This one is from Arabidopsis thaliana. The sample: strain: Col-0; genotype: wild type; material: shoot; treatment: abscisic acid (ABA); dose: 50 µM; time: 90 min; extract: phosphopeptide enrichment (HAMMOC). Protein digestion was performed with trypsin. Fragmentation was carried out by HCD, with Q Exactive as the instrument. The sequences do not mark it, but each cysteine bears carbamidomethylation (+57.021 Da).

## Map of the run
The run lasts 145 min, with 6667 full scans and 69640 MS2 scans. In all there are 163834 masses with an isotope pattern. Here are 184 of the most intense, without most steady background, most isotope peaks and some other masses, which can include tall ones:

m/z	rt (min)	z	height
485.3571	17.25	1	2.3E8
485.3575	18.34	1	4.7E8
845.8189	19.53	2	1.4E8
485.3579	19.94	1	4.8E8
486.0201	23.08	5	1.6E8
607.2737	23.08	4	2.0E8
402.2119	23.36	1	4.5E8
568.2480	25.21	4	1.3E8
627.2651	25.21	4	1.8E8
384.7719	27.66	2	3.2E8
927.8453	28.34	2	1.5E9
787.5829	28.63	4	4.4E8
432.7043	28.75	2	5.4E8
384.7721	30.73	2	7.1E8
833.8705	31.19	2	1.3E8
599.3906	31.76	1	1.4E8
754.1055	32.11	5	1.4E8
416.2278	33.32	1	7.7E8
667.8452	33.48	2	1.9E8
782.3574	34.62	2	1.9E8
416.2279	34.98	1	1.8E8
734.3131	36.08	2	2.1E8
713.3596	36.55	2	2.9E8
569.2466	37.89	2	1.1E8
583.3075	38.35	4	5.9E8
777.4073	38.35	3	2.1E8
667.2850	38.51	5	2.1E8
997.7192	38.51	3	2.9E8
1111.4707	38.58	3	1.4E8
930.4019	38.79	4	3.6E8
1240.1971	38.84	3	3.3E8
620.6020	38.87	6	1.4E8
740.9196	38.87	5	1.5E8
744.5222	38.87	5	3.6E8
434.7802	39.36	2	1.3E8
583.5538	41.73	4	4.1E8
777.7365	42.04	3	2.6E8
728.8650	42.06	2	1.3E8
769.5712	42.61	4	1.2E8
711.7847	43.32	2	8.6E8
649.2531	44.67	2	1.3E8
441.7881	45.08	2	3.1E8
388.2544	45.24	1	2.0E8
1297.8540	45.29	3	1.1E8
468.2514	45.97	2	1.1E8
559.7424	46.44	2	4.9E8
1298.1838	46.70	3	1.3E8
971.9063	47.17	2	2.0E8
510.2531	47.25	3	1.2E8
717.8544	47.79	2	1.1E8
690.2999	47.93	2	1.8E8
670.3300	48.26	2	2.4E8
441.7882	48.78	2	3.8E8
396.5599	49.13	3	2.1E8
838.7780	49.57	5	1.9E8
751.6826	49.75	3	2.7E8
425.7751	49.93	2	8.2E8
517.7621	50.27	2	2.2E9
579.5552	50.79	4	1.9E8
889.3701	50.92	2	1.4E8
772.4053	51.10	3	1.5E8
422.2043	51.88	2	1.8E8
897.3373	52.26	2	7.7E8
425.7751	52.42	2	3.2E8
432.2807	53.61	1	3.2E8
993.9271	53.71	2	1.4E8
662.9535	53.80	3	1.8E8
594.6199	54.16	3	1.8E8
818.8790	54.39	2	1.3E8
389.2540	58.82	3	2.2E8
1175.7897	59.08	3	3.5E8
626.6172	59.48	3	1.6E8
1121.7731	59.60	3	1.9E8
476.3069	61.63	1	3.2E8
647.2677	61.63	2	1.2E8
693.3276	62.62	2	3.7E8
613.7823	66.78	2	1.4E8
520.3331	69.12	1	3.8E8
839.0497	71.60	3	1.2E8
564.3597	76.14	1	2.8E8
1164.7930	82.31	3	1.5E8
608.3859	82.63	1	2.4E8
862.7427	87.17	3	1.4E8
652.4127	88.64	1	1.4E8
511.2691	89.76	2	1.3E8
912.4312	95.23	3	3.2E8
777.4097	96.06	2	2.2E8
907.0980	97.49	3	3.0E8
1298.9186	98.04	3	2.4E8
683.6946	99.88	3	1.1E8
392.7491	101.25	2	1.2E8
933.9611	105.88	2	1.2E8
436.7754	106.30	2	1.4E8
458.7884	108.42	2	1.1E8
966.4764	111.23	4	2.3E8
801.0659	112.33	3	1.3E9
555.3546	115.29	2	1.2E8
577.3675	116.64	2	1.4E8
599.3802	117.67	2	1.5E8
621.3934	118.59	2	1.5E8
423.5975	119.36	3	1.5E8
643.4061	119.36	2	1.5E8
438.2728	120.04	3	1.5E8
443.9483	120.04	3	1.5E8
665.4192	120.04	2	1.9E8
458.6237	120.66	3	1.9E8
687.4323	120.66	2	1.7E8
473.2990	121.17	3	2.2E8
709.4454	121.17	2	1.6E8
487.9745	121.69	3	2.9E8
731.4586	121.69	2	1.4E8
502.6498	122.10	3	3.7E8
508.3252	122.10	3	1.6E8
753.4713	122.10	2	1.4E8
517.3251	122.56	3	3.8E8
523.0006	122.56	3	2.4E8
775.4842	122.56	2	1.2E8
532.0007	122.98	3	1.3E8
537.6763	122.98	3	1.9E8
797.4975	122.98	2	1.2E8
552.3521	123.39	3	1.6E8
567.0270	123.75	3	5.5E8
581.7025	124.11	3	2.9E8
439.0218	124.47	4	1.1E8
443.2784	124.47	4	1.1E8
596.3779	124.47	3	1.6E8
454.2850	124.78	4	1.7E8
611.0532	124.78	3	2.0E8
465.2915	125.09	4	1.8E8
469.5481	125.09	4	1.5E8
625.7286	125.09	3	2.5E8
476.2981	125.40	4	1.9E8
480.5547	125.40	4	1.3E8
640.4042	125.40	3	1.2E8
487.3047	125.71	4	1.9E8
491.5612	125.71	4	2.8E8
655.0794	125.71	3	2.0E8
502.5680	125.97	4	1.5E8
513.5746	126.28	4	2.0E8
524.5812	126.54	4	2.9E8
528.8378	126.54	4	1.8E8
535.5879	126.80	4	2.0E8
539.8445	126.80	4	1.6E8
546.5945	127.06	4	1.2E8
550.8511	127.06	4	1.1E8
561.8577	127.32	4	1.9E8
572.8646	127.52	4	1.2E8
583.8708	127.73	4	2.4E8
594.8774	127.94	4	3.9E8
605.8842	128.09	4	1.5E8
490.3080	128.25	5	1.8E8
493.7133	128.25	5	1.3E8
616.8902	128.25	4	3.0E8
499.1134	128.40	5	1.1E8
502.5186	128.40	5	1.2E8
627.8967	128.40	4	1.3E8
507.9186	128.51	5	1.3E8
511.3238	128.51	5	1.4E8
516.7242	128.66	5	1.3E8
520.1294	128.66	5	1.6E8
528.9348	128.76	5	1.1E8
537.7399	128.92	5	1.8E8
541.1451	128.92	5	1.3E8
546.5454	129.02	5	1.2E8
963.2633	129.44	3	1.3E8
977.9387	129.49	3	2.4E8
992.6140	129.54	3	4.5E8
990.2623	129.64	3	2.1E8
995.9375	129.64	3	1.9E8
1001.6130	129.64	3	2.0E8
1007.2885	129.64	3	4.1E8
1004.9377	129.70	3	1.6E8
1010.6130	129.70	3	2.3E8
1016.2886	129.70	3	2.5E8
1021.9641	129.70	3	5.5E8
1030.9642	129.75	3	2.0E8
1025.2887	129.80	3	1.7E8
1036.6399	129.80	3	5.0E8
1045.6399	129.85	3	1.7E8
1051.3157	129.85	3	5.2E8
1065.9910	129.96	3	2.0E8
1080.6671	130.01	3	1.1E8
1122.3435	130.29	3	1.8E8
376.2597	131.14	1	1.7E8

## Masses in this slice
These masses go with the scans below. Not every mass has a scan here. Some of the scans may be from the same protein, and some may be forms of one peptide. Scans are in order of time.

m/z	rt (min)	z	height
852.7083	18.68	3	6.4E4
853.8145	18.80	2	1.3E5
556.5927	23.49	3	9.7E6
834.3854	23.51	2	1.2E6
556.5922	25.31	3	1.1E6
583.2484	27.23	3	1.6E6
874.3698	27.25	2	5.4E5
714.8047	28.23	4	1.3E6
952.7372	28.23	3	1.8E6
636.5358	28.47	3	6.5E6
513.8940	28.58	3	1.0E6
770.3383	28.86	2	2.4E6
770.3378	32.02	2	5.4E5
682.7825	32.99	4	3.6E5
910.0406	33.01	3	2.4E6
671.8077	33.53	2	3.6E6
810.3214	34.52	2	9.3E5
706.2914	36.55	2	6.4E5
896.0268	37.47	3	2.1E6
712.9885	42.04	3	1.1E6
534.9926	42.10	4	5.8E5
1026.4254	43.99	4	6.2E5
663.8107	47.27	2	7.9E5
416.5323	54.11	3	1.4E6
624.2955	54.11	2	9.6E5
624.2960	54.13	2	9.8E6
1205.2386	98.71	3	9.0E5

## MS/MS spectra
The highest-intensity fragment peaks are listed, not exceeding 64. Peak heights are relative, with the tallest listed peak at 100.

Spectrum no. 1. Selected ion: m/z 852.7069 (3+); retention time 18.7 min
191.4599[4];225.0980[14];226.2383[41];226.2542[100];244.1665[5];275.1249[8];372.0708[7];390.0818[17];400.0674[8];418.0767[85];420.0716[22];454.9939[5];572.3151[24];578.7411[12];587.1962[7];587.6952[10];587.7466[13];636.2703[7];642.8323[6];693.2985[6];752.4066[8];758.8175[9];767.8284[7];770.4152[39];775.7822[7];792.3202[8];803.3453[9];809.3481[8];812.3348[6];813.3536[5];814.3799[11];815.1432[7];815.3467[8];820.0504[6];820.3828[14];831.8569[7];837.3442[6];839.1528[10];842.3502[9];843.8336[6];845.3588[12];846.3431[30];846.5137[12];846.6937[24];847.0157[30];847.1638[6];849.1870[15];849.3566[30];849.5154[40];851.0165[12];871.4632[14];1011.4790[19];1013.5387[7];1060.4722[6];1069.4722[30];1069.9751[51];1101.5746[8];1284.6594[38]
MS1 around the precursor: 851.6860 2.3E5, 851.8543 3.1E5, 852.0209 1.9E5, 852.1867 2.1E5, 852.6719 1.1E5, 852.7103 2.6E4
Peaks accounted for: nothing assigned
Proposed peptide: unassigned

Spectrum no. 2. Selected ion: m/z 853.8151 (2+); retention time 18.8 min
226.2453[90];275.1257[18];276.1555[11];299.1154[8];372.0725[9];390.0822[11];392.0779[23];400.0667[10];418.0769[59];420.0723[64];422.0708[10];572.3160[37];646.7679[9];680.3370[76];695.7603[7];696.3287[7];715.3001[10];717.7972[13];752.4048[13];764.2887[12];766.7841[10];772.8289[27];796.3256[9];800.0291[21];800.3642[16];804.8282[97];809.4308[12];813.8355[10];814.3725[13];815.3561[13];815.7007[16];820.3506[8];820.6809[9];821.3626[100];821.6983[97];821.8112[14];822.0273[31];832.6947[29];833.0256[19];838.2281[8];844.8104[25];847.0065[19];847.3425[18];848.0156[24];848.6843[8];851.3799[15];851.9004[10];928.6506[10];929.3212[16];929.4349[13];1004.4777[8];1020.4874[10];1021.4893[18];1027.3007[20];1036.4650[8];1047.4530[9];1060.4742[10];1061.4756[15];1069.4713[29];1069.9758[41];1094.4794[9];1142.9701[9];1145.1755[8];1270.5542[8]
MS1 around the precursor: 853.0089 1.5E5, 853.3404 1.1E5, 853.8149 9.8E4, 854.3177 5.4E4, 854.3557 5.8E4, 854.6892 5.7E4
Peaks accounted for: nothing assigned
Proposed peptide: no peptide assigned

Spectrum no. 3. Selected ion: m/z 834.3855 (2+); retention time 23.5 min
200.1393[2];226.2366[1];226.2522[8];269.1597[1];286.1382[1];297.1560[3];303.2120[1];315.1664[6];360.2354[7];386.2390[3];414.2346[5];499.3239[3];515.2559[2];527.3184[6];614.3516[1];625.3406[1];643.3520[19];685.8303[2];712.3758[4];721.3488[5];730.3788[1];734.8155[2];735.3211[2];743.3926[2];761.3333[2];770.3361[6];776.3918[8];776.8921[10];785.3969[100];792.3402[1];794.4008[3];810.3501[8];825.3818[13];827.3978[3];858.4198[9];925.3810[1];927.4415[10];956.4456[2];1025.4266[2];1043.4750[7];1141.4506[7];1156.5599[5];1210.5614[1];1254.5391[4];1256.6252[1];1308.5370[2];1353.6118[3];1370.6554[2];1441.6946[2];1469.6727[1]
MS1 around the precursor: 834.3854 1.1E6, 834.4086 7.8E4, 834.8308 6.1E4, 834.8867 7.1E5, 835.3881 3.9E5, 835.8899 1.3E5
Peaks accounted for: b2 at 200.1393 | internal-ADV at 286.1382 | b3-H2O at 297.1560 | y2 at 303.2120 | b3 at 315.1664 | y3 at 360.2354 | a4 at 386.2390 | b4 at 414.2346 | a5 at 499.3239 | b5 at 527.3184 | b6 at 614.3516 | y6-H2O at 625.3406 | y6 at 643.3520 | y13-H3PO4^2 at 685.8303 | y7-H3PO4 at 712.3758 | y14-H3PO4^2 at 721.3488 | y13^2 at 734.8155 | y13^2 iso1 at 735.3211 | b7 at 743.3926 | b14^2 at 761.3333 | y14^2 at 770.3361 | precursor-H3PO4^2 at 785.3969 | y7-H2O at 792.3402 | y7 at 810.3501 | precursor-H2O^2 at 825.3818 | y8-H3PO4 at 827.3978 | b8 at 858.4198 | y8 at 925.3810 | b9-H3PO4 at 927.4415 | y9-H3PO4 at 956.4456 | b9 at 1025.4266 | y10-H3PO4 at 1043.4750 | y10 at 1141.4506 | y11-H3PO4 at 1156.5599 | b12-H3PO4 at 1210.5614 | y11 at 1254.5391 | b12 at 1308.5370 | y12 at 1353.6118 | y13-H3PO4 at 1370.6554 | y14-H3PO4 at 1441.6946
Proposed peptide: KADVLSEDS[+79.9663]PGEGRK (near certain, 99%)

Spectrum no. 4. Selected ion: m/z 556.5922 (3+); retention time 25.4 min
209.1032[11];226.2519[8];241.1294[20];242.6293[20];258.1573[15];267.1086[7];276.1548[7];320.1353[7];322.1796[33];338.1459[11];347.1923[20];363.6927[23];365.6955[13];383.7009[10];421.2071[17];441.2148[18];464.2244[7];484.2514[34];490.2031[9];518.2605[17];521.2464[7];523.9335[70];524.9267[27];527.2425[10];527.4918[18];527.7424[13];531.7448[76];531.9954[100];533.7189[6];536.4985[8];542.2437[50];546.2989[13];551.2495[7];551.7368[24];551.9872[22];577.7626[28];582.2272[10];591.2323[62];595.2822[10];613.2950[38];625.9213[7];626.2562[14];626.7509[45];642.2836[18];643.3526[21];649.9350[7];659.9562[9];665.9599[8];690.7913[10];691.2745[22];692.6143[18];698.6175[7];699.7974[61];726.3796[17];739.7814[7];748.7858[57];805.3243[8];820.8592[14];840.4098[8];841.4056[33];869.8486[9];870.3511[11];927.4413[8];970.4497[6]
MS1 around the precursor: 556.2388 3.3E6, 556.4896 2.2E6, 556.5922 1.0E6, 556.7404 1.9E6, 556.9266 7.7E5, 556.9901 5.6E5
Peaks accounted for: y6^2 at 322.1796 | y7^2 at 365.6955 | b9-H3PO4^2 at 464.2244 | precursor-H3PO4^3 at 523.9335 | y5 at 546.2989 | y6 at 643.3526 | b8-H3PO4 at 840.4098 | b9-H3PO4 at 927.4413
Proposed peptide: KADVLS[+79.9663]EDSPGEGRK (toss-up, 40%); KADVLSEDS[+79.9663]PGEGRK (long shot, 20%); something unlisted (toss-up, 40%)
Too few site-determining ions to place the modification firmly.

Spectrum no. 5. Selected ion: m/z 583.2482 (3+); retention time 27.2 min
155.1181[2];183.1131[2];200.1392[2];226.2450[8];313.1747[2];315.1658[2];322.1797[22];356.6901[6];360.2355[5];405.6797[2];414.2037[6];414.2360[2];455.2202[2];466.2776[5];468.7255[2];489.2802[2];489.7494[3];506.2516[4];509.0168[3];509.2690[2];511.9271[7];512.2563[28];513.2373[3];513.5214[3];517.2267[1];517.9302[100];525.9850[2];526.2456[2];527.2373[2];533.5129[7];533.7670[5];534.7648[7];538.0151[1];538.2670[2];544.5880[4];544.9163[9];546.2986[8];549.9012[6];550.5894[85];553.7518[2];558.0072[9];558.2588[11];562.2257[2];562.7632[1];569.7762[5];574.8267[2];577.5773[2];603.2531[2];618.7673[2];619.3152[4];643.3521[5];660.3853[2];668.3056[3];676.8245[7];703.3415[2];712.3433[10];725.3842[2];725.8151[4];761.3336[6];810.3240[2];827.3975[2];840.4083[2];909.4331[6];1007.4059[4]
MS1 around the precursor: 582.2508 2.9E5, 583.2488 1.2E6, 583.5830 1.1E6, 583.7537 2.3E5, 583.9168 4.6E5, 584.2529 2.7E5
Compared with scan 3, this peptide measures about 79.97 Da heavier. The peaks in common include that scan's b2, b3, b4, y3 and y6. Moved by the same mass, divided by the ion's charge: that scan's y14^2 to 810.3240.
Peaks accounted for: b2-NH3 at 183.1131 | b2 at 200.1392 | y6-H2O^2 at 313.1747 | b3 at 315.1658 | y6^2 at 322.1797 | y7-H3PO4^2 at 356.6901 | y3 at 360.2355 | y7^2 at 405.6797 | y8-H3PO4^2 at 414.2037 | b4 at 414.2360 | y4 at 489.2802 | y5 at 546.2986 | precursor-H3PO4^3 at 550.5894 | y10-H3PO4^2 at 562.2257 | precursor-NH3^3 at 577.5773 | y11-H3PO4^2 at 618.7673 | y6 at 643.3521 | y12-H3PO4^2 at 668.3056 | b7-H3PO4 at 725.3842 | y13-H3PO4^2 at 725.8151 | y14-H3PO4^2 at 761.3336 | y14^2 at 810.3240 | y8-H3PO4 at 827.3975 | b8-H3PO4 at 840.4083 | b9-H3PO4 at 1007.4059
Proposed peptide: KADVLS[+79.9663]EDS[+79.9663]PGEGRK (near certain, 99%)

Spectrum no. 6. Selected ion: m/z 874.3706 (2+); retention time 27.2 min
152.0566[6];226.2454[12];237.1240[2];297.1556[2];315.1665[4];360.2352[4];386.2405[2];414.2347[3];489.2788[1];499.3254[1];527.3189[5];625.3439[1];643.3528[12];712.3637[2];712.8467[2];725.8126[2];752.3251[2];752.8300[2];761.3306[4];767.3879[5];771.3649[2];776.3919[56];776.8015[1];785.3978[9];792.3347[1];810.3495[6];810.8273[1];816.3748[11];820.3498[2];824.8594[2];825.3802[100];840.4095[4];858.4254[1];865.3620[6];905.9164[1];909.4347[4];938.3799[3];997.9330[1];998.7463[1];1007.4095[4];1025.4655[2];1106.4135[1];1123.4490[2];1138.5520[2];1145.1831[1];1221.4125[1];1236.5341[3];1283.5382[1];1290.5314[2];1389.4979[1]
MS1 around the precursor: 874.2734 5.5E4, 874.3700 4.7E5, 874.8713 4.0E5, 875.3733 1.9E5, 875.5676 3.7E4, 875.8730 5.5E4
The same neutral mass as scan 5, at another charge and at about the same time. The peaks in common include that scan's b3, b4, y3, y4 and y6.
Peaks accounted for: b3-H2O at 297.1556 | b3 at 315.1665 | y3 at 360.2352 | a4 at 386.2405 | b4 at 414.2347 | y4 at 489.2788 | a5 at 499.3254 | b5 at 527.3189 | y6-H2O at 625.3439 | y6 at 643.3528 | y13-H3PO4^2 at 725.8126 | b14-H3PO4^2 at 752.3251 | b14-H3PO4^2 iso1 at 752.8300 | y14-H3PO4^2 at 761.3306 | y7-H2O at 792.3347 | y7 at 810.3495 | precursor-H3PO4^2 at 825.3802 | b8-H3PO4 at 840.4095 | precursor-H2O^2 at 865.3620 | b8 at 938.3799 | b9-H3PO4 at 1007.4095 | y10-H3PO4 at 1123.4490 | y10 at 1221.4125 | y11-H3PO4 at 1236.5341 | b12-H3PO4 at 1290.5314
Proposed peptide: KADVLS[+79.9663]EDS[+79.9663]PGEGRK (near certain, 99%)

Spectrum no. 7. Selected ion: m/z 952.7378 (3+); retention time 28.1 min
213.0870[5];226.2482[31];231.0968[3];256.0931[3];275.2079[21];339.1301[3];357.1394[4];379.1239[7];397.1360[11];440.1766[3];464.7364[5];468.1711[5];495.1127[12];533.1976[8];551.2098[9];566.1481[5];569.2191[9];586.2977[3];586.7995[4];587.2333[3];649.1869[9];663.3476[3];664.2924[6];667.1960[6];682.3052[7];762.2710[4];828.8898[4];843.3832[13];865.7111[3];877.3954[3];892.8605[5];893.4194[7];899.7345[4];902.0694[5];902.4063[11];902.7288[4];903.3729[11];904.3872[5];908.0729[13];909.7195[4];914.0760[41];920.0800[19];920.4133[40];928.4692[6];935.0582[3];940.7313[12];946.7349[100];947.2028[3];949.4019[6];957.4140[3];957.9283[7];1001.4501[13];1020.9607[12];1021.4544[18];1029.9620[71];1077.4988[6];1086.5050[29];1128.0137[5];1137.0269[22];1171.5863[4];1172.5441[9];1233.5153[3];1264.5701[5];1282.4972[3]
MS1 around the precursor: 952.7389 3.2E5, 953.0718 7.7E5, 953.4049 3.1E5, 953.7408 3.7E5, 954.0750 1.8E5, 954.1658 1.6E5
Peaks accounted for: b2-H2O at 213.0870 | b2 at 231.0968 | y2 at 275.2079 | y7^2 at 464.7364 | b4-H2O at 495.1127 | b5-H2O at 566.1481 | y9^2 at 586.2977 | y9^2 iso1 at 586.7995 | b6-H3PO4 at 587.2333 | y5 at 663.3476 | b6-H2O at 667.1960 | y13^2 at 828.8898 | y14^2 at 893.4194 | y23^3 at 909.7195 | precursor-H3PO4^3 at 920.0800 | precursor-H3PO4^3 iso1 at 920.4133 | y7 at 928.4692 | precursor-H2O^3 at 946.7349 | y15^2 at 957.9283 | y16^2 at 1001.4501 | y17-H2O^2 at 1020.9607 | y17-NH3^2 at 1021.4544 | y17^2 at 1029.9620 | y18-H2O^2 at 1077.4988 | y18^2 at 1086.5050 | y19-H2O^2 at 1128.0137 | y19^2 at 1137.0269 | y9 at 1171.5863 | y20^2 at 1172.5441 | y22-H3PO4^2 at 1264.5701 | b22-H2O^2 at 1282.4972
Proposed peptide: ETS[+79.9663]DATLGSEENQQDKDHQCLDKK (very likely, 95%)

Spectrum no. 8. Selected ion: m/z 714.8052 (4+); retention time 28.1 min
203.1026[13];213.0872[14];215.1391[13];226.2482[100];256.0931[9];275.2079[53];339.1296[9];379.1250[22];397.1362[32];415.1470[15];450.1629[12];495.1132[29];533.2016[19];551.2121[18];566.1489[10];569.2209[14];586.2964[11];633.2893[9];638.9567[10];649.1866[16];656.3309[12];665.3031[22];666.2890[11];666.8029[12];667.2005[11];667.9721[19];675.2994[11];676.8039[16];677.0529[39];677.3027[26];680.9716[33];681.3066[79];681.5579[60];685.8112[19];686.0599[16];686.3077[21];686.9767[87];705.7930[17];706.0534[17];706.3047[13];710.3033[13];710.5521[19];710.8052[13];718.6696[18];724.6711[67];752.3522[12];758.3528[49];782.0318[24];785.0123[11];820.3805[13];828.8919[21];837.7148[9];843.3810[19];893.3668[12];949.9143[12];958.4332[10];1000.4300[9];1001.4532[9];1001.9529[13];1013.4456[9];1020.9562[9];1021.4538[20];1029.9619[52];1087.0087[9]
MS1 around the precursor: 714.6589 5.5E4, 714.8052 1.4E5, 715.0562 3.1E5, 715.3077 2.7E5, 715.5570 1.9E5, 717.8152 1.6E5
The same neutral mass as scan 7, at another charge and at about the same time. The peaks in common include scan 7's y2, y9^2, y13^2, y16^2 and y17^2.
Peaks accounted for: a2 at 203.1026 | b2-H2O at 213.0872 | y2 at 275.2079 | b4-H3PO4 at 415.1470 | b4-H2O at 495.1132 | b5-H2O at 566.1489 | y9^2 at 586.2964 | y15^3 at 638.9567 | b6-H2O at 667.2005 | y16^3 at 667.9721 | y17^3 at 686.9767 | precursor-H2O^4 at 710.3033 | precursor-NH3^4 at 710.5521 | precursor-NH3^4 iso1 at 710.8052 | y18^3 at 724.6711 | y19^3 at 758.3528 | y20^3 at 782.0318 | y21^3 at 820.3805 | y13^2 at 828.8919 | y16^2 at 1001.4532 | y16^2 iso1 at 1001.9529 | y17-H2O^2 at 1020.9562 | y17-NH3^2 at 1021.4538 | y17^2 at 1029.9619
Proposed peptide: ETS[+79.9663]DATLGSEENQQDKDHQCLDKK (toss-up, 55%); ET[+79.9663]SDATLGSEENQQDKDHQCLDKK (long shot, 35%)
Too few site-determining ions to place the modification firmly.

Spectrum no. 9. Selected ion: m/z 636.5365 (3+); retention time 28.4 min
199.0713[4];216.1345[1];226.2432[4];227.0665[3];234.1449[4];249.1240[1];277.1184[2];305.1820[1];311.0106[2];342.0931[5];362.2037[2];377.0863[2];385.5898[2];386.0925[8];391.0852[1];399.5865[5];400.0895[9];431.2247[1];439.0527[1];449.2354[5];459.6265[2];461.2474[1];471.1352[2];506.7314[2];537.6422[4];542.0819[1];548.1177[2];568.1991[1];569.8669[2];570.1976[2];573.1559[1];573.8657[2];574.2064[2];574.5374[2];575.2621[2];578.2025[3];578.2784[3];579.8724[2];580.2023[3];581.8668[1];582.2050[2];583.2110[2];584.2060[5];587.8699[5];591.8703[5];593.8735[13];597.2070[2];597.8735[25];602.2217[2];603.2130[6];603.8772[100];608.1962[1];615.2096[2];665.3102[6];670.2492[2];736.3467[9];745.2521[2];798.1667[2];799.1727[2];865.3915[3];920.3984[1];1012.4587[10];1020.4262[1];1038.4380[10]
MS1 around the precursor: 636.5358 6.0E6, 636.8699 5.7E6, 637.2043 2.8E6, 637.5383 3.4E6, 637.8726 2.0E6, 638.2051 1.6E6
Peaks accounted for: nothing assigned
Proposed peptide: unidentified

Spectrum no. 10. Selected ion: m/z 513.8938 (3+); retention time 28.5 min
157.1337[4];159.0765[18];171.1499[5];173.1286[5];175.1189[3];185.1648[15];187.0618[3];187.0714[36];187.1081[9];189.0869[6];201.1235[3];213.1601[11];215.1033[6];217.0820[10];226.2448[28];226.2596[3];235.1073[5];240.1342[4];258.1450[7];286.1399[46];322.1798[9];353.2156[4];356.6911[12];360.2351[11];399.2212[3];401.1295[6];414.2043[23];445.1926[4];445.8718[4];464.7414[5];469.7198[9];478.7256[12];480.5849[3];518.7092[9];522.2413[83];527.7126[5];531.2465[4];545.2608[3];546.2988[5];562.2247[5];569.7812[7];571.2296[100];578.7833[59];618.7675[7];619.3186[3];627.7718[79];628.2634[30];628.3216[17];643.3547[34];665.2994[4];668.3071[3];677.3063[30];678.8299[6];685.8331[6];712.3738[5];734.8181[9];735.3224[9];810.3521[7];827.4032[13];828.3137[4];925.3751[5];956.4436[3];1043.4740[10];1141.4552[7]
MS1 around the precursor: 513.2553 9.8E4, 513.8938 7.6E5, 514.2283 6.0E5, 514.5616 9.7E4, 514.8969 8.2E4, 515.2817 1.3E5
Relative to scan 3, this peptide measures about 128.10 Da lighter. Shared peaks include scan 3's y3, y6, y7, y8, y10 and y13^2. Moved by the same mass: that scan's b3 to 187.0714 (b2 here), b4 to 286.1399 (b3 here), b5 to 399.2212 (b4 here).
Peaks accounted for: a2 at 159.0765 | internal-LS-CO at 173.1286 | internal-VL-CO at 185.1648 | b2 at 187.0714 | internal-DV-CO at 187.1081 | internal-SE-CO at 189.0869 | internal-LS at 201.1235 | internal-VL at 213.1601 | internal-DV at 215.1033 | internal-SE at 217.0820 | a3 at 258.1450 | b3 at 286.1399 | y6^2 at 322.1798 | y7-H3PO4^2 at 356.6911 | y3 at 360.2351 | b4 at 399.2212 | y8-H3PO4^2 at 414.2043 | internal-LSED at 445.1926 | y9-H3PO4^2 at 478.7256 | y9-H2O^2 at 518.7092 | y10-H3PO4^2 at 522.2413 | y9^2 at 527.7126 | y5 at 546.2988 | y10-H2O^2 at 562.2247 | y10^2 at 571.2296 | y11-H3PO4^2 at 578.7833 | y11-H2O^2 at 618.7675 | y11^2 at 627.7718 | y12-H3PO4^2 at 628.3216 | y6 at 643.3547 | y12-H2O^2 at 668.3071 | y12^2 at 677.3063 | y13-H3PO4^2 at 685.8331 | y7-H3PO4 at 712.3738 | y13^2 at 734.8181 | y13^2 iso1 at 735.3224 | y7 at 810.3521 | y8-H3PO4 at 827.4032 | y8 at 925.3751 | y9-H3PO4 at 956.4436 | y10-H3PO4 at 1043.4740 | y10 at 1141.4552
Proposed peptide: ADVLSEDS[+79.9663]PGEGRK (near certain, 99%)

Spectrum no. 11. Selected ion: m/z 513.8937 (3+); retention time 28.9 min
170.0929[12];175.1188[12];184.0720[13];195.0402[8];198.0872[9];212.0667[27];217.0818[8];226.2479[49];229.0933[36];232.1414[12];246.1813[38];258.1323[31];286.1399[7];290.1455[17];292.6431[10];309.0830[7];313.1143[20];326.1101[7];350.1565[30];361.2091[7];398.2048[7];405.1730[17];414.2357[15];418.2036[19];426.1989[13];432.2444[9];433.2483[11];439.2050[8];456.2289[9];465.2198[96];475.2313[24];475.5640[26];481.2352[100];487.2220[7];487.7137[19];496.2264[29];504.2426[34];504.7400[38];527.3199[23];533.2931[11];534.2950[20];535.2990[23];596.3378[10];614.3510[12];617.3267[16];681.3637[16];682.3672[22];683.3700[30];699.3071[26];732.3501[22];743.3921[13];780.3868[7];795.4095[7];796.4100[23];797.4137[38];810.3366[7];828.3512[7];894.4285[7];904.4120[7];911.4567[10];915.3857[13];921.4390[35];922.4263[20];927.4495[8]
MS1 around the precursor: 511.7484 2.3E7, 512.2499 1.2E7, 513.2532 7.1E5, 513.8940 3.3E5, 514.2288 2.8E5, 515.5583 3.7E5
Relative to scan 3, the neutral mass is about 128.10 Da lighter. The peaks in common include that scan's b4, b5, b6 and b7. Shifted by that mass: that scan's y2 to 175.1188 (y1 here), y3 to 232.1414 (y2 here).
Peaks accounted for: y1 at 175.1188 | y2 at 232.1414 | y5^2 at 258.1323 | internal-ADV at 286.1399 | y6-H3PO4^2 at 292.6431 | y7-H3PO4^2 at 350.1565 | b4 at 414.2357 | y4 at 418.2036 | precursor-H3PO4^3 at 481.2352 | b5 at 527.3199 | b6-H2O at 596.3378 | b6 at 614.3510 | y7-H3PO4 at 699.3071 | b7 at 743.3921 | y8-H3PO4 at 828.3512 | y9-H3PO4 at 915.3857 | b9-H3PO4 at 927.4495
Proposed peptide: KADVLSEDS[+79.9663]PGEGR (near certain, 99%)

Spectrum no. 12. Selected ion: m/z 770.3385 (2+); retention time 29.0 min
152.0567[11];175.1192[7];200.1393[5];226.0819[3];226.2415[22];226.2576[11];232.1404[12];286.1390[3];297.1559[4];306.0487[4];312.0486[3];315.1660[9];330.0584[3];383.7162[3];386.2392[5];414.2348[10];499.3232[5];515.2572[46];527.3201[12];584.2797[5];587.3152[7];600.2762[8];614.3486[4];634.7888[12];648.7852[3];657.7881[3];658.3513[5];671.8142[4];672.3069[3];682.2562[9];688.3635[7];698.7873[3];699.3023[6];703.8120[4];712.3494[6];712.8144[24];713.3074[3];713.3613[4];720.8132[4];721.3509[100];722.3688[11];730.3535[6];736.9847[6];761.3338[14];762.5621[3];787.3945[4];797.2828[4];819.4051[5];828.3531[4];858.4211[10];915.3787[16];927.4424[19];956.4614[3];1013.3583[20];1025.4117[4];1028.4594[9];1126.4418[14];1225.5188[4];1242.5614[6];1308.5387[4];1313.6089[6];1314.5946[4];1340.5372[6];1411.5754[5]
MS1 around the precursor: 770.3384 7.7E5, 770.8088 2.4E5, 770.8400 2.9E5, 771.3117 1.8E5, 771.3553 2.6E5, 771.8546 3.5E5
The same neutral mass as scan 11, in a different charge state and at about the same time. Recurring here: that scan's b4, b5, b6, y1 and y2.
Peaks accounted for: y1 at 175.1192 | b2 at 200.1393 | y2 at 232.1404 | internal-ADV at 286.1390 | b3-H2O at 297.1559 | b3 at 315.1660 | a4 at 386.2392 | b4 at 414.2348 | a5 at 499.3232 | y5 at 515.2572 | b5 at 527.3201 | y6-H3PO4 at 584.2797 | b6 at 614.3486 | y6 at 682.2562 | y7-H3PO4 at 699.3023 | precursor-H3PO4^2 at 721.3509 | precursor-H2O^2 at 761.3338 | y7 at 797.2828 | y8-H3PO4 at 828.3531 | b8 at 858.4211 | y9-H3PO4 at 915.3787 | b9-H3PO4 at 927.4424 | y9 at 1013.3583 | b9 at 1025.4117 | y10-H3PO4 at 1028.4594 | y10 at 1126.4418 | y11 at 1225.5188 | y12-H3PO4 at 1242.5614 | b12 at 1308.5387 | y13-H3PO4 at 1313.6089 | y12 at 1340.5372 | y13 at 1411.5754
Proposed peptide: KADVLSEDS[+79.9663]PGEGR (near certain, 99%)

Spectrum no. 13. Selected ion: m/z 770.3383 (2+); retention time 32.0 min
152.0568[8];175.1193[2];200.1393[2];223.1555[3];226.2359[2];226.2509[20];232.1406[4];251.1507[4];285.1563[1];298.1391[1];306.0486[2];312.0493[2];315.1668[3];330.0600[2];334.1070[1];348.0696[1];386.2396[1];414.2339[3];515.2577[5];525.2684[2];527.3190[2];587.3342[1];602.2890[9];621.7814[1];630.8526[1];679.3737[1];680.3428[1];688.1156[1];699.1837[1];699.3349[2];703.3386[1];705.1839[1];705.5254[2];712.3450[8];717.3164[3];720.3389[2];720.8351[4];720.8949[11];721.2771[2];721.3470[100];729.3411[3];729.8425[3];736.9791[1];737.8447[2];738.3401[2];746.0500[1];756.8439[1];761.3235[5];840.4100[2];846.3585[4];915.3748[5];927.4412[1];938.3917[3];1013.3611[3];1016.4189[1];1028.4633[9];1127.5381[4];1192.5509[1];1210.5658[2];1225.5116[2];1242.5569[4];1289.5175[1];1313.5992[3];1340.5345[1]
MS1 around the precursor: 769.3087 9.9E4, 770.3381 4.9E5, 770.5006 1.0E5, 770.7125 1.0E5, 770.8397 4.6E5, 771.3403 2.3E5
The same precursor as scan 12, but 3 min later. A modification may sit on another residue here, which would move the fragments between the two sites. Recurring here: scan 12's b4, b5, y1, y2, y5, y9, y11 and y12.
Peaks accounted for: y1 at 175.1193 | b2 at 200.1393 | y2 at 232.1406 | b3-NH3 at 298.1391 | b3 at 315.1668 | a4 at 386.2396 | b4 at 414.2339 | y5 at 515.2577 | b5 at 527.3190 | y6 at 602.2890 | y12-H3PO4^2 at 621.7814 | y7 at 717.3164 | precursor-H3PO4^2 at 721.3470 | b8-H3PO4 at 840.4100 | y8 at 846.3585 | y9-H3PO4 at 915.3748 | b9-H3PO4 at 927.4412 | b8 at 938.3917 | y9 at 1013.3611 | y10-H3PO4 at 1028.4633 | y11-H3PO4 at 1127.5381 | b12-H3PO4 at 1210.5658 | y11 at 1225.5116 | y12-H3PO4 at 1242.5569 | y13-H3PO4 at 1313.5992 | y12 at 1340.5345
Proposed peptide: KADVLS[+79.9663]EDSPGEGR (near certain, 99%)

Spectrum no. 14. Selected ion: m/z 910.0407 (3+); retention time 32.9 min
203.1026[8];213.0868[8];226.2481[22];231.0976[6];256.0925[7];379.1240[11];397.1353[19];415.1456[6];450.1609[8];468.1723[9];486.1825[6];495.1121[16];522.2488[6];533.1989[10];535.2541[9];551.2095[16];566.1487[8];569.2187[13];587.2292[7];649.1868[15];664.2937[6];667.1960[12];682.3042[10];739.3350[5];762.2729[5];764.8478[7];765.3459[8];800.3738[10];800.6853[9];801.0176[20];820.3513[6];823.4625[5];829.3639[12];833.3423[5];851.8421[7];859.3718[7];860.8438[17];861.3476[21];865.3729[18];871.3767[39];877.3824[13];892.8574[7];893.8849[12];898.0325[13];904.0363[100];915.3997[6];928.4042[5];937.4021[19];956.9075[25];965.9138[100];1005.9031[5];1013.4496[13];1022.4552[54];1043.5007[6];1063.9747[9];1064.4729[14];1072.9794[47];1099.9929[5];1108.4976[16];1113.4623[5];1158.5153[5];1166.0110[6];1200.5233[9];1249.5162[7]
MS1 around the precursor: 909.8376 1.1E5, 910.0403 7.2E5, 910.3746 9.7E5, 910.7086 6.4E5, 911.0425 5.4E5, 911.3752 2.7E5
Compared with scan 7, this peptide measures about 128.09 Da lighter. The peaks in common include scan 7's b2. Moved by the same mass, divided by the ion's charge: scan 7's y5 to 535.2541 (y4 here), y7 to 800.3738 (y6 here), y9 to 1043.5007 (y8 here), y9^2 to 522.2488 (y8^2 here), y13^2 to 764.8478 (y12^2 here).
Peaks accounted for: a2 at 203.1026 | b2-H2O at 213.0868 | b2 at 231.0976 | b4-H3PO4 at 415.1456 | b5-H3PO4 at 486.1825 | b4-H2O at 495.1121 | y8^2 at 522.2488 | y4 at 535.2541 | b5-H2O at 566.1487 | b6-H3PO4 at 587.2292 | b6-H2O at 667.1960 | y12^2 at 764.8478 | y12^2 iso1 at 765.3459 | y6 at 800.3738 | y13^2 at 829.3639 | y21^3 at 833.3423 | precursor-H3PO4^3 at 877.3824 | y14^2 at 893.8849 | precursor-H2O^3 at 904.0363 | y7 at 915.3997 | y15-H2O^2 at 928.4042 | y15^2 at 937.4021 | y16-H2O^2 at 956.9075 | y16^2 at 965.9138 | y17-H2O^2 at 1013.4496 | y17^2 at 1022.4552 | y8 at 1043.5007 | y18-H2O^2 at 1063.9747 | y18-NH3^2 at 1064.4729 | y18^2 at 1072.9794 | y19-NH3^2 at 1099.9929 | y19^2 at 1108.4976 | y9 at 1158.5153 | y20^2 at 1166.0110 | y21-H3PO4^2 at 1200.5233 | y21^2 at 1249.5162
Proposed peptide: ETS[+79.9663]DATLGSEENQQDKDHQCLDK (near certain, 98%)

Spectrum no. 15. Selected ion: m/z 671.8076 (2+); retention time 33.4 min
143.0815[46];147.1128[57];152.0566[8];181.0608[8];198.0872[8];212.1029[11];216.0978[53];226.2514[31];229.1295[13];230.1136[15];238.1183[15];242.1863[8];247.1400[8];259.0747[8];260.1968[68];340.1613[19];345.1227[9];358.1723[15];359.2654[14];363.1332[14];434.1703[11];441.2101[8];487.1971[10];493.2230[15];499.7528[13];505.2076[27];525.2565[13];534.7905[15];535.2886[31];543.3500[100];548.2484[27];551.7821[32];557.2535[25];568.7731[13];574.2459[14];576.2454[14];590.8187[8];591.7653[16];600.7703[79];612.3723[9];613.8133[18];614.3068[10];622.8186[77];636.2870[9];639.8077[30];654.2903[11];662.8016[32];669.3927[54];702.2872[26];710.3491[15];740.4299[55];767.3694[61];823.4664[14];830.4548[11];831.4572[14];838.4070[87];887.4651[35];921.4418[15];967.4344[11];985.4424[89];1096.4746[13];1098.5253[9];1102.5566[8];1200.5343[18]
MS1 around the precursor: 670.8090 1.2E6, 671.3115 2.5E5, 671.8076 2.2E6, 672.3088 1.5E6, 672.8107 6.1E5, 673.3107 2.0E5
Peaks accounted for: b2 at 143.0815 | y1 at 147.1128 | internal-SQ-H2O at 198.0872 | b3-H2O at 212.1029 | internal-SQ at 216.0978 | b3 at 230.1136 | y2-H2O at 242.1863 | y2 at 260.1968 | b4-H2O at 340.1613 | internal-SQM[+15.9949]-H2O at 345.1227 | b4 at 358.1723 | y3 at 359.2654 | internal-SQM[+15.9949] at 363.1332 | internal-ASQM[+15.9949] at 434.1703 | b5-CH4SO at 441.2101 | b5-H2O at 487.1971 | y9^2 at 493.2230 | b5 at 505.2076 | y10-CH4SO^2 at 525.2565 | y5 at 543.3500 | y10-H2O^2 at 548.2484 | y11-H3PO4^2 at 551.7821 | y10^2 at 557.2535 | y11-CH4SO^2 at 568.7731 | b6 at 576.2454 | y11-H2O^2 at 591.7653 | y11^2 at 600.7703 | y6-H3PO4 at 612.3723 | precursor-H3PO4^2 at 622.8186 | y12^2 at 636.2870 | precursor-CH4SO^2 at 639.8077 | precursor-H2O^2 at 662.8016 | y7-H3PO4 at 669.3927 | b8-H3PO4 at 702.2872 | y6 at 710.3491 | y8-H3PO4 at 740.4299 | y7 at 767.3694 | y8 at 838.4070 | y9-H3PO4 at 887.4651 | y9-CH4SO at 921.4418 | y9-H2O at 967.4344 | y9 at 985.4424 | y10-NH3 at 1096.4746 | b12-H3PO4 at 1098.5253 | y11-H3PO4 at 1102.5566 | y11 at 1200.5343
Proposed peptide: AASQM[+15.9949]AGS[+79.9663]PSVLK (near certain, 99%)

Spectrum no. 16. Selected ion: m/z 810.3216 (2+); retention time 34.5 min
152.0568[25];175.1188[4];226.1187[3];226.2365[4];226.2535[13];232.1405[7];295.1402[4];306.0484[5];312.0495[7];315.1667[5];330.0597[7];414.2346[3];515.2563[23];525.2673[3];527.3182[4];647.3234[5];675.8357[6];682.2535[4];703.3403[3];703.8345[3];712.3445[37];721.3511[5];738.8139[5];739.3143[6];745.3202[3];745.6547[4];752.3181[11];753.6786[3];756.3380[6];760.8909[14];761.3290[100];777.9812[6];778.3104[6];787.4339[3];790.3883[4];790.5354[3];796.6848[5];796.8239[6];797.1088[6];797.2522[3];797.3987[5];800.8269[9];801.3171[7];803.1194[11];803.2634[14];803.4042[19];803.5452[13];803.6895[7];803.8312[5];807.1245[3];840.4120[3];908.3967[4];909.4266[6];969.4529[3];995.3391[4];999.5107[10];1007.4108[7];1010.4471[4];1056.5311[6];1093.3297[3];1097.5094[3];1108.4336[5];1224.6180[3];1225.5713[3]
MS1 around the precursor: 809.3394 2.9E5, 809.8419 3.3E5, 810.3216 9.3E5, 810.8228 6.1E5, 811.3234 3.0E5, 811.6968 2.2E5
Relative to scan 12, this peptide measures about 79.97 Da heavier. Shared peaks include that scan's b3, b4, b5, y1, y2, y5 and y6. Shifted by that mass: scan 12's y9 to 1093.3297.
Peaks accounted for: y1 at 175.1188 | y2 at 232.1405 | b3 at 315.1667 | b4 at 414.2346 | y5 at 515.2563 | b5 at 527.3182 | y6 at 682.2535 | precursor-H3PO4^2 at 761.3290 | precursor-H2O^2 at 801.3171 | b8-H3PO4 at 840.4120 | y9-H3PO4 at 995.3391 | b9-H3PO4 at 1007.4108 | y9 at 1093.3297 | y10-H3PO4 at 1108.4336
Proposed peptide: KADVLS[+79.9663]EDS[+79.9663]PGEGR (near certain, 99%)

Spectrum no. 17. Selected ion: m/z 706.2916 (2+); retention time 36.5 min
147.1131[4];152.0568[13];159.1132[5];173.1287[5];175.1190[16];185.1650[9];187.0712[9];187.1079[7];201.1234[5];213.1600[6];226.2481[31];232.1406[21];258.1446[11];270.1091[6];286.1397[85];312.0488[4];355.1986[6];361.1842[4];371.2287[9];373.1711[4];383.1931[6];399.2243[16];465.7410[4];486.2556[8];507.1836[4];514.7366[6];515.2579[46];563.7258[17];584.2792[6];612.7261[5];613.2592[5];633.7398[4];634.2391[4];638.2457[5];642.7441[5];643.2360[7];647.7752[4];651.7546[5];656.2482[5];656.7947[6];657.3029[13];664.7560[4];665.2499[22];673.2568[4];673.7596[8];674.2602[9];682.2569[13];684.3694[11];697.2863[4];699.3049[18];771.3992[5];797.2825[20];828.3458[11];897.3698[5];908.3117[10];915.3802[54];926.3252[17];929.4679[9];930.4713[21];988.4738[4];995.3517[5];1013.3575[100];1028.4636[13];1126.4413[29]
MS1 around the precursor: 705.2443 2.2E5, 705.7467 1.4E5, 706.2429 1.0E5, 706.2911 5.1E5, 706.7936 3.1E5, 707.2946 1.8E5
Compared with scan 11, this peptide measures about 128.09 Da lighter. The peaks in common include that scan's y1 and y2. Shifted by that mass: that scan's b4 to 286.1397 (b3 here), b5 to 399.2243 (b4 here), b6 to 486.2556 (b5 here).
Peaks accounted for: internal-LS-CO at 173.1287 | y1 at 175.1190 | internal-VL-CO at 185.1650 | b2 at 187.0712 | internal-LS at 201.1234 | internal-VL at 213.1600 | y2 at 232.1406 | a3 at 258.1446 | b3 at 286.1397 | y3 at 361.1842 | a4 at 371.2287 | b4 at 399.2243 | b5 at 486.2556 | y9^2 at 507.1836 | y10-H3PO4^2 at 514.7366 | y5 at 515.2579 | y10^2 at 563.7258 | y6-H3PO4 at 584.2792 | y11^2 at 613.2592 | precursor-H3PO4^2 at 657.3029 | y6 at 682.2569 | precursor-H2O^2 at 697.2863 | y7-H3PO4 at 699.3049 | y7 at 797.2825 | y8-H3PO4 at 828.3458 | y8-H2O at 908.3117 | y9-H3PO4 at 915.3802 | y8 at 926.3252 | y9-H2O at 995.3517 | y9 at 1013.3575 | y10-H3PO4 at 1028.4636 | y10 at 1126.4413
Proposed peptide: ADVLSEDS[+79.9663]PGEGR (near certain, 99%)

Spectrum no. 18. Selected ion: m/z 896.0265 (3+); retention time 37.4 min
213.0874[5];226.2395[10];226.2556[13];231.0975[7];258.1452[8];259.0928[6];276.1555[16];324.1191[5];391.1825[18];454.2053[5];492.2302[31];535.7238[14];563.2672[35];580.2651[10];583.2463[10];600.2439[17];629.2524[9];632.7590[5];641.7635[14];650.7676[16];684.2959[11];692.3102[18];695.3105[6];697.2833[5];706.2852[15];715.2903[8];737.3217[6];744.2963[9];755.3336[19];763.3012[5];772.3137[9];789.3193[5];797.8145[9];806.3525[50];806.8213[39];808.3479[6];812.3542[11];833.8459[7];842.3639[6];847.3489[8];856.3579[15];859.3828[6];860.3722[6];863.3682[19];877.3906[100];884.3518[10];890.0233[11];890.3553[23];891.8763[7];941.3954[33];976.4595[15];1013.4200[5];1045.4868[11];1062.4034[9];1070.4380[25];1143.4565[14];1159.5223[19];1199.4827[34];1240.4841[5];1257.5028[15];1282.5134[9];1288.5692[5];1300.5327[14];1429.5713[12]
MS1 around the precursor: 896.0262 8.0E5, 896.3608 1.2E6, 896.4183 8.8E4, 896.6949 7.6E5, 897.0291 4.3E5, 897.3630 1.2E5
Peaks accounted for: internal-ET-H2O at 213.0874 | internal-ET at 231.0975 | y2-H2O at 258.1452 | internal-EE at 259.0928 | y2 at 276.1555 | y3 at 391.1825 | b5 at 454.2053 | y4 at 492.2302 | b11^2 at 535.7238 | y5 at 563.2672 | y11-H3PO4^2 at 580.2651 | b6 at 583.2463 | b12^2 at 600.2439 | y11^2 at 629.2524 | b13-H2O^2 at 641.7635 | b13^2 at 650.7676 | b7 at 684.2959 | y6 at 692.3102 | y13-H3PO4^2 at 695.3105 | b14-H2O^2 at 706.2852 | b14^2 at 715.2903 | b8-H2O at 737.3217 | y13^2 at 744.2963 | b8 at 755.3336 | b15-H2O^2 at 763.3012 | b15^2 at 772.3137 | y7-NH3 at 789.3193 | y7 at 806.3525 | b16-H3PO4^2 at 806.8213 | b9 at 812.3542 | b17-H3PO4^2 at 856.3579 | y8-H2O at 859.3828 | precursor-H3PO4^3 at 863.3682 | y8 at 877.3906 | precursor-H2O^3 at 890.0233 | precursor-NH3^3 at 890.3553 | b18-H3PO4^2 at 891.8763 | b10 at 941.3954 | y9 at 976.4595 | b20-H3PO4^2 at 1013.4200 | y10-H3PO4 at 1045.4868 | b20^2 at 1062.4034 | b11 at 1070.4380 | y10 at 1143.4565 | y11-H3PO4 at 1159.5223 | b12 at 1199.4827 | y11-NH3 at 1240.4841 | y11 at 1257.5028 | b13-H2O at 1282.5134 | y12-H3PO4 at 1288.5692 | b13 at 1300.5327 | b14 at 1429.5713
Proposed peptide: SGATHETAGEEETENS[+79.9663]VANEATDEK (near certain, 99%)

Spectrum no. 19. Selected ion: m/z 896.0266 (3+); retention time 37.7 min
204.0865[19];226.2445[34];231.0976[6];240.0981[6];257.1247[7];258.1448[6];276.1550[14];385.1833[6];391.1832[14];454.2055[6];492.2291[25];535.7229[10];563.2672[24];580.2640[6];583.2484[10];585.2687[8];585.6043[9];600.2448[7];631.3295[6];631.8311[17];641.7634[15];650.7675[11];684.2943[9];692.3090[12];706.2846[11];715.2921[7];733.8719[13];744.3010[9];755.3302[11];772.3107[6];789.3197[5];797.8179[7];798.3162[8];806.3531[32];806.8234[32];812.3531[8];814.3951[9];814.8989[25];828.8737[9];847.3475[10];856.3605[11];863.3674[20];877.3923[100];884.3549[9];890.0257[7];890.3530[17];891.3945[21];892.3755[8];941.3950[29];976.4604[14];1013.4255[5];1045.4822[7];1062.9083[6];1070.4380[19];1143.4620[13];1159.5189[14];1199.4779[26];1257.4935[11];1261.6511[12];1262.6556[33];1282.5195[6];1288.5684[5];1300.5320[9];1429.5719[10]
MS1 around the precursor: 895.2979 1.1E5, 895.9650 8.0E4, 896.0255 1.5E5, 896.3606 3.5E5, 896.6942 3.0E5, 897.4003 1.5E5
Same precursor as scan 18 and at about the same time. The peaks in common include scan 18's y5, y6, y7, y8, y9, y10, y11 and y13^2.
Peaks accounted for: internal-ET at 231.0976 | y2-H2O at 258.1448 | y2 at 276.1550 | y3 at 391.1832 | b5 at 454.2055 | y4 at 492.2291 | b11^2 at 535.7229 | y5 at 563.2672 | y11-H3PO4^2 at 580.2640 | b6 at 583.2484 | b12^2 at 600.2448 | b13-H2O^2 at 641.7634 | b13^2 at 650.7675 | b7 at 684.2943 | y6 at 692.3090 | b14-H2O^2 at 706.2846 | b14^2 at 715.2921 | y13^2 at 744.3010 | b8 at 755.3302 | b15^2 at 772.3107 | y7-NH3 at 789.3197 | y7 at 806.3531 | b16-H3PO4^2 at 806.8234 | b9 at 812.3531 | b17-H3PO4^2 at 856.3605 | precursor-H3PO4^3 at 863.3674 | y8 at 877.3923 | precursor-H2O^3 at 890.0257 | precursor-NH3^3 at 890.3530 | b10 at 941.3950 | y9 at 976.4604 | b20-H3PO4^2 at 1013.4255 | y10-H3PO4 at 1045.4822 | b11 at 1070.4380 | y10 at 1143.4620 | y11-H3PO4 at 1159.5189 | b12 at 1199.4779 | y11 at 1257.4935 | b13-H2O at 1282.5195 | y12-H3PO4 at 1288.5684 | b13 at 1300.5320 | b14 at 1429.5719
Proposed peptide: SGATHETAGEEETENS[+79.9663]VANEATDEK (near certain, 99%)

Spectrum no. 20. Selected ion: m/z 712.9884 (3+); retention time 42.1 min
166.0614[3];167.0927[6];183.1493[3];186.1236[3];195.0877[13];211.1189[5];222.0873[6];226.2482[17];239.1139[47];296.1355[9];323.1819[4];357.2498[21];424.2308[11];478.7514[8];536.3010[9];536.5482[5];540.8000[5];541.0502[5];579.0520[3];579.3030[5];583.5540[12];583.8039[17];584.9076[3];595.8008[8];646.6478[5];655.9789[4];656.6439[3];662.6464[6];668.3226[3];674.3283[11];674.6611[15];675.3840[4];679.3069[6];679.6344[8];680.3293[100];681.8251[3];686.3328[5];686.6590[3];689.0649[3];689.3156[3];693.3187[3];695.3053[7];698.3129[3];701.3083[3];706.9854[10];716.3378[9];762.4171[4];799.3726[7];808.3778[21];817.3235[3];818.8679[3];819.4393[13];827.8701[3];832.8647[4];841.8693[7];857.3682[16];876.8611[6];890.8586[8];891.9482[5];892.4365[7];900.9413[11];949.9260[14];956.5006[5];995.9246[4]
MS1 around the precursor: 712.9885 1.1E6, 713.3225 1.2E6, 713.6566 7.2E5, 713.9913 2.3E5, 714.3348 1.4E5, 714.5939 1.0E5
Peaks accounted for: internal-HG-CO at 167.0927 | internal-GK at 186.1236 | internal-HG at 195.0877 | a2 at 211.1189 | b2 at 239.1139 | b3 at 296.1355 | internal-HGK at 323.1819 | y3 at 357.2498 | b4 at 424.2308 | y10^2 at 478.7514 | y12^2 at 595.8008 | y7 at 675.3840 | y20^3 at 679.3069 | precursor-H3PO4^3 at 680.3293 | y14^2 at 681.8251 | precursor-H2O^3 at 706.9854 | y15-H3PO4^2 at 716.3378 | y8 at 762.4171 | y17-H3PO4^2 at 808.3778 | b17^2 at 817.3235 | y9 at 819.4393 | b18-H3PO4^2 at 841.8693 | y17^2 at 857.3682 | b18^2 at 890.8586 | y19-H3PO4^2 at 900.9413 | y19^2 at 949.9260 | y10 at 956.5006 | b20^2 at 995.9246
Proposed peptide: THGKPSS[+79.9663]GDFSHGSGGGFPLK (very likely, 85%); THGKPS[+79.9663]SGDFSHGSGGGFPLK (long shot, 15%)
Too few site-determining ions to place the modification firmly.

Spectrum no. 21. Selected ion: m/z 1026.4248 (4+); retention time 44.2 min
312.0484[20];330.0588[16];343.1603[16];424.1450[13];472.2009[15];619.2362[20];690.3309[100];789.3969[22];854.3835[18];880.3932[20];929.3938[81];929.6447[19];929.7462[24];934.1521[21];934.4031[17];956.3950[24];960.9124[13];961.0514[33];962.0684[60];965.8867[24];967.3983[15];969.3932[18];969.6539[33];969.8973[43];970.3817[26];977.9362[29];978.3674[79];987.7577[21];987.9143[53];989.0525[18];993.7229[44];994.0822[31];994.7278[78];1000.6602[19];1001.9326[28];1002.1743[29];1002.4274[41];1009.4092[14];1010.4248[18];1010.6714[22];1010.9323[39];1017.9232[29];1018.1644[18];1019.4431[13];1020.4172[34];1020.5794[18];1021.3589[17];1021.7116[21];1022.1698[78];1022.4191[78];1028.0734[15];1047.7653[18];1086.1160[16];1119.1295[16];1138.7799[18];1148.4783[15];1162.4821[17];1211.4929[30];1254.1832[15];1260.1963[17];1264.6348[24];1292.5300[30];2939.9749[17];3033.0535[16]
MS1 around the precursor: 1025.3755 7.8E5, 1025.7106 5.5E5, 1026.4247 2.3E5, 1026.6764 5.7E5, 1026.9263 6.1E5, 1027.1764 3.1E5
Peaks accounted for: b3 at 343.1603 | b4 at 472.2009 | b5 at 619.2362 | y6 at 690.3309 | y7 at 789.3969 | y15^2 at 854.3835 | y17-H2O^2 at 967.3983 | y33^4 at 969.3932 | y18-H3PO4^2 at 977.9362 | precursor-H3PO4^4 at 1001.9326 | precursor-CH4SO^4 at 1010.4248 | precursor-CH4SO^4 iso1 at 1010.6714 | y18-H2O^2 at 1017.9232 | precursor-NH3^4 at 1022.1698 | precursor-NH3^4 iso1 at 1022.4191 | y27^3 at 1047.7653 | y28^3 at 1086.1160 | y29^3 at 1119.1295 | y20^2 at 1148.4783 | y32^3 at 1254.1832
Proposed peptide: DINEM[+15.9949]EVDSKQEDEENETEDAKHSES[+79.9663]AQVPEESTK (toss-up, 60%); DINEM[+15.9949]EVDSKQEDEENETEDAKHS[+79.9663]ESAQVPEESTK (long shot, 25%); something unlisted (long shot, 15%)
Too few site-determining ions to place the modification firmly.

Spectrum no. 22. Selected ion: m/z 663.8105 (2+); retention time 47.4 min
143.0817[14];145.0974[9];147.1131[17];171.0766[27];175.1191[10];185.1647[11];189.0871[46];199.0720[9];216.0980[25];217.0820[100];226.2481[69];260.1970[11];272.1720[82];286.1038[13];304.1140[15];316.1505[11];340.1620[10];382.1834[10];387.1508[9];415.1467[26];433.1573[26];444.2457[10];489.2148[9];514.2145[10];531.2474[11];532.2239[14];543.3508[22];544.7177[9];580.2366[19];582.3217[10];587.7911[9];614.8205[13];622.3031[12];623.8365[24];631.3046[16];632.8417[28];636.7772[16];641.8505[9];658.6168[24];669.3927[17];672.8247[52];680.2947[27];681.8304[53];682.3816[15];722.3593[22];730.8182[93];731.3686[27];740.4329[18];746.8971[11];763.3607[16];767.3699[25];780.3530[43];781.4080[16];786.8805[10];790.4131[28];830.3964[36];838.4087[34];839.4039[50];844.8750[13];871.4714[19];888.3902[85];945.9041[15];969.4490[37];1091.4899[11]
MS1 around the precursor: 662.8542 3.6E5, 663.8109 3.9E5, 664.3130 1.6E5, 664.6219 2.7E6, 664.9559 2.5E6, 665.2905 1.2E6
Relative to scan 15, the neutral mass is about 15.99 Da lighter. The peaks in common include that scan's b2, y1, y2, y5, y7 and y8. Shifted by that mass: scan 15's b5 to 489.2148, y9 to 969.4490.
Peaks accounted for: b2 at 143.0817 | y1 at 147.1131 | y2 at 260.1970 | b4-H2O at 340.1620 | b5 at 489.2148 | y5 at 543.3508 | precursor-H3PO4^2 at 614.8205 | y7-H3PO4 at 669.3927 | y8-H3PO4 at 740.4329 | y7 at 767.3699 | y8 at 838.4087 | y9-H3PO4 at 871.4714 | y9 at 969.4490
Proposed peptide: AASQMAGS[+79.9663]PSVLK (near certain, 98%)

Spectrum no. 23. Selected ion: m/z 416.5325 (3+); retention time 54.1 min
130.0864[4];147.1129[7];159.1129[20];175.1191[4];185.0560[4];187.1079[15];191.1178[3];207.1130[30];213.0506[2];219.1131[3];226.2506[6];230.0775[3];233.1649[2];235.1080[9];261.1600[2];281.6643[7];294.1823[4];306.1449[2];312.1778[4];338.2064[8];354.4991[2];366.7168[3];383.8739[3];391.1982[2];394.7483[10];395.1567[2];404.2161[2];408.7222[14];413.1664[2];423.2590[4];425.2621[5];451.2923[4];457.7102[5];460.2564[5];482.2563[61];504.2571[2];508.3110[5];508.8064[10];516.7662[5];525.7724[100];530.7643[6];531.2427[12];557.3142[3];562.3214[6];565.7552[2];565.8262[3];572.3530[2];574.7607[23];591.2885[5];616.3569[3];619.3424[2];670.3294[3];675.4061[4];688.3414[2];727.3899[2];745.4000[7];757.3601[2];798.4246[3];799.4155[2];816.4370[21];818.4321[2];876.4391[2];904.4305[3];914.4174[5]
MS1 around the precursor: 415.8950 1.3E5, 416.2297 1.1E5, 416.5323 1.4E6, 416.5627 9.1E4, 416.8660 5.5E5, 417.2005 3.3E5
Peaks accounted for: y1-NH3 at 130.0864 | y1 at 147.1129 | a2 at 159.1129 | b2 at 187.1079 | internal-FA-CO at 191.1178 | internal-SF-CO at 207.1130 | internal-FA at 219.1131 | internal-SF at 235.1080 | y2 at 294.1823 | internal-SFA at 306.1449 | y8^3 at 354.4991 | precursor-H3PO4^3 at 383.8739 | y7-H3PO4^2 at 408.7222 | y7^2 at 457.7102 | y4-H3PO4 at 460.2564 | y8-H3PO4^2 at 482.2563 | internal-FAER at 504.2571 | y9-H3PO4^2 at 525.7724 | y8^2 at 531.2427 | y9-H2O^2 at 565.7552 | y9^2 at 574.7607 | y5-H3PO4 at 616.3569 | y6-H3PO4 at 745.4000 | y7-H3PO4 at 816.4370 | y7 at 914.4174
Proposed peptide: VSFAERPS[+79.9663]FK (near certain, 99%)

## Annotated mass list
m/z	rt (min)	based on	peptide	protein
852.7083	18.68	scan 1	unknown	-
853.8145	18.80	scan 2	unknown	-
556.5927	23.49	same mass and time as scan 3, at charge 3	KADVLSEDS[+79.9663]PGEGRK	Dentin sialophosphoprotein-like protein (Q9M1S4)
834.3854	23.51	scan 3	KADVLSEDS[+79.9663]PGEGRK	Dentin sialophosphoprotein-like protein (Q9M1S4)
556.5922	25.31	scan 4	KADVLS[+79.9663]EDSPGEGRK (only a guess)	Dentin sialophosphoprotein-like protein (Q9M1S4), if the peptide is right
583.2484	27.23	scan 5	KADVLS[+79.9663]EDS[+79.9663]PGEGRK	Dentin sialophosphoprotein-like protein (Q9M1S4)
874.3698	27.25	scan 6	KADVLS[+79.9663]EDS[+79.9663]PGEGRK	Dentin sialophosphoprotein-like protein (Q9M1S4)
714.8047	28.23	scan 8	ETS[+79.9663]DATLGSEENQQDKDHQCLDKK (site uncertain)	Dentin sialophosphoprotein-like protein (Q9M1S4)
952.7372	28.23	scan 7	ETS[+79.9663]DATLGSEENQQDKDHQCLDKK	Dentin sialophosphoprotein-like protein (Q9M1S4)
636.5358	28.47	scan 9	unknown	-
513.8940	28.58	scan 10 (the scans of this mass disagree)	ADVLSEDS[+79.9663]PGEGRK	Dentin sialophosphoprotein-like protein (Q9M1S4)
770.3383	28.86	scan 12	KADVLSEDS[+79.9663]PGEGR	Dentin sialophosphoprotein-like protein (Q9M1S4)
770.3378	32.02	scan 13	KADVLS[+79.9663]EDSPGEGR	Dentin sialophosphoprotein-like protein (Q9M1S4)
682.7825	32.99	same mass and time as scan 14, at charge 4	ETS[+79.9663]DATLGSEENQQDKDHQCLDK	Dentin sialophosphoprotein-like protein (Q9M1S4)
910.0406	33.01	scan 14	ETS[+79.9663]DATLGSEENQQDKDHQCLDK	Dentin sialophosphoprotein-like protein (Q9M1S4)
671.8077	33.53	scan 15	AASQM[+15.9949]AGS[+79.9663]PSVLK	Dentin sialophosphoprotein-like protein (Q9M1S4)
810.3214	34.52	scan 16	KADVLS[+79.9663]EDS[+79.9663]PGEGR	Dentin sialophosphoprotein-like protein (Q9M1S4)
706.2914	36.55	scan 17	ADVLSEDS[+79.9663]PGEGR	Dentin sialophosphoprotein-like protein (Q9M1S4)
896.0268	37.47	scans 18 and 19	SGATHETAGEEETENS[+79.9663]VANEATDEK	Dentin sialophosphoprotein-like protein (Q9M1S4)
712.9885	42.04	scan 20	THGKPSS[+79.9663]GDFSHGSGGGFPLK (site uncertain)	FIP2
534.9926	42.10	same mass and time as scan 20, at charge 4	THGKPSS[+79.9663]GDFSHGSGGGFPLK (site uncertain)	FIP2
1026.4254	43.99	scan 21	DINEM[+15.9949]EVDSKQEDEENETEDAKHSES[+79.9663]AQVPEESTK (site uncertain)	Dentin sialophosphoprotein-like protein (Q9M1S4)
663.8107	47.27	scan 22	AASQMAGS[+79.9663]PSVLK	Dentin sialophosphoprotein-like protein (Q9M1S4)
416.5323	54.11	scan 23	VSFAERPS[+79.9663]FK	Dentin sialophosphoprotein-like protein (Q9M1S4)
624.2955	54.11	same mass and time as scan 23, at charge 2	VSFAERPS[+79.9663]FK	Dentin sialophosphoprotein-like protein (Q9M1S4)
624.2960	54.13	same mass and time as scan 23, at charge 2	VSFAERPS[+79.9663]FK	Dentin sialophosphoprotein-like protein (Q9M1S4)
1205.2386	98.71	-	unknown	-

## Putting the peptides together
- Scans 3, 5, 6, 7, 8, 10, 11, 12, 13, 14, 15, 16, 17, 18, 19, 21, 22 and 23: 10 peptides of Dentin sialophosphoprotein-like protein (T5N23_120, Q9M1S4). These scans cover residues 101-125, 178-212, 410-433, 490-504, 511-520 and 528-540 of its 792 residues. Scan 4 may belong here too.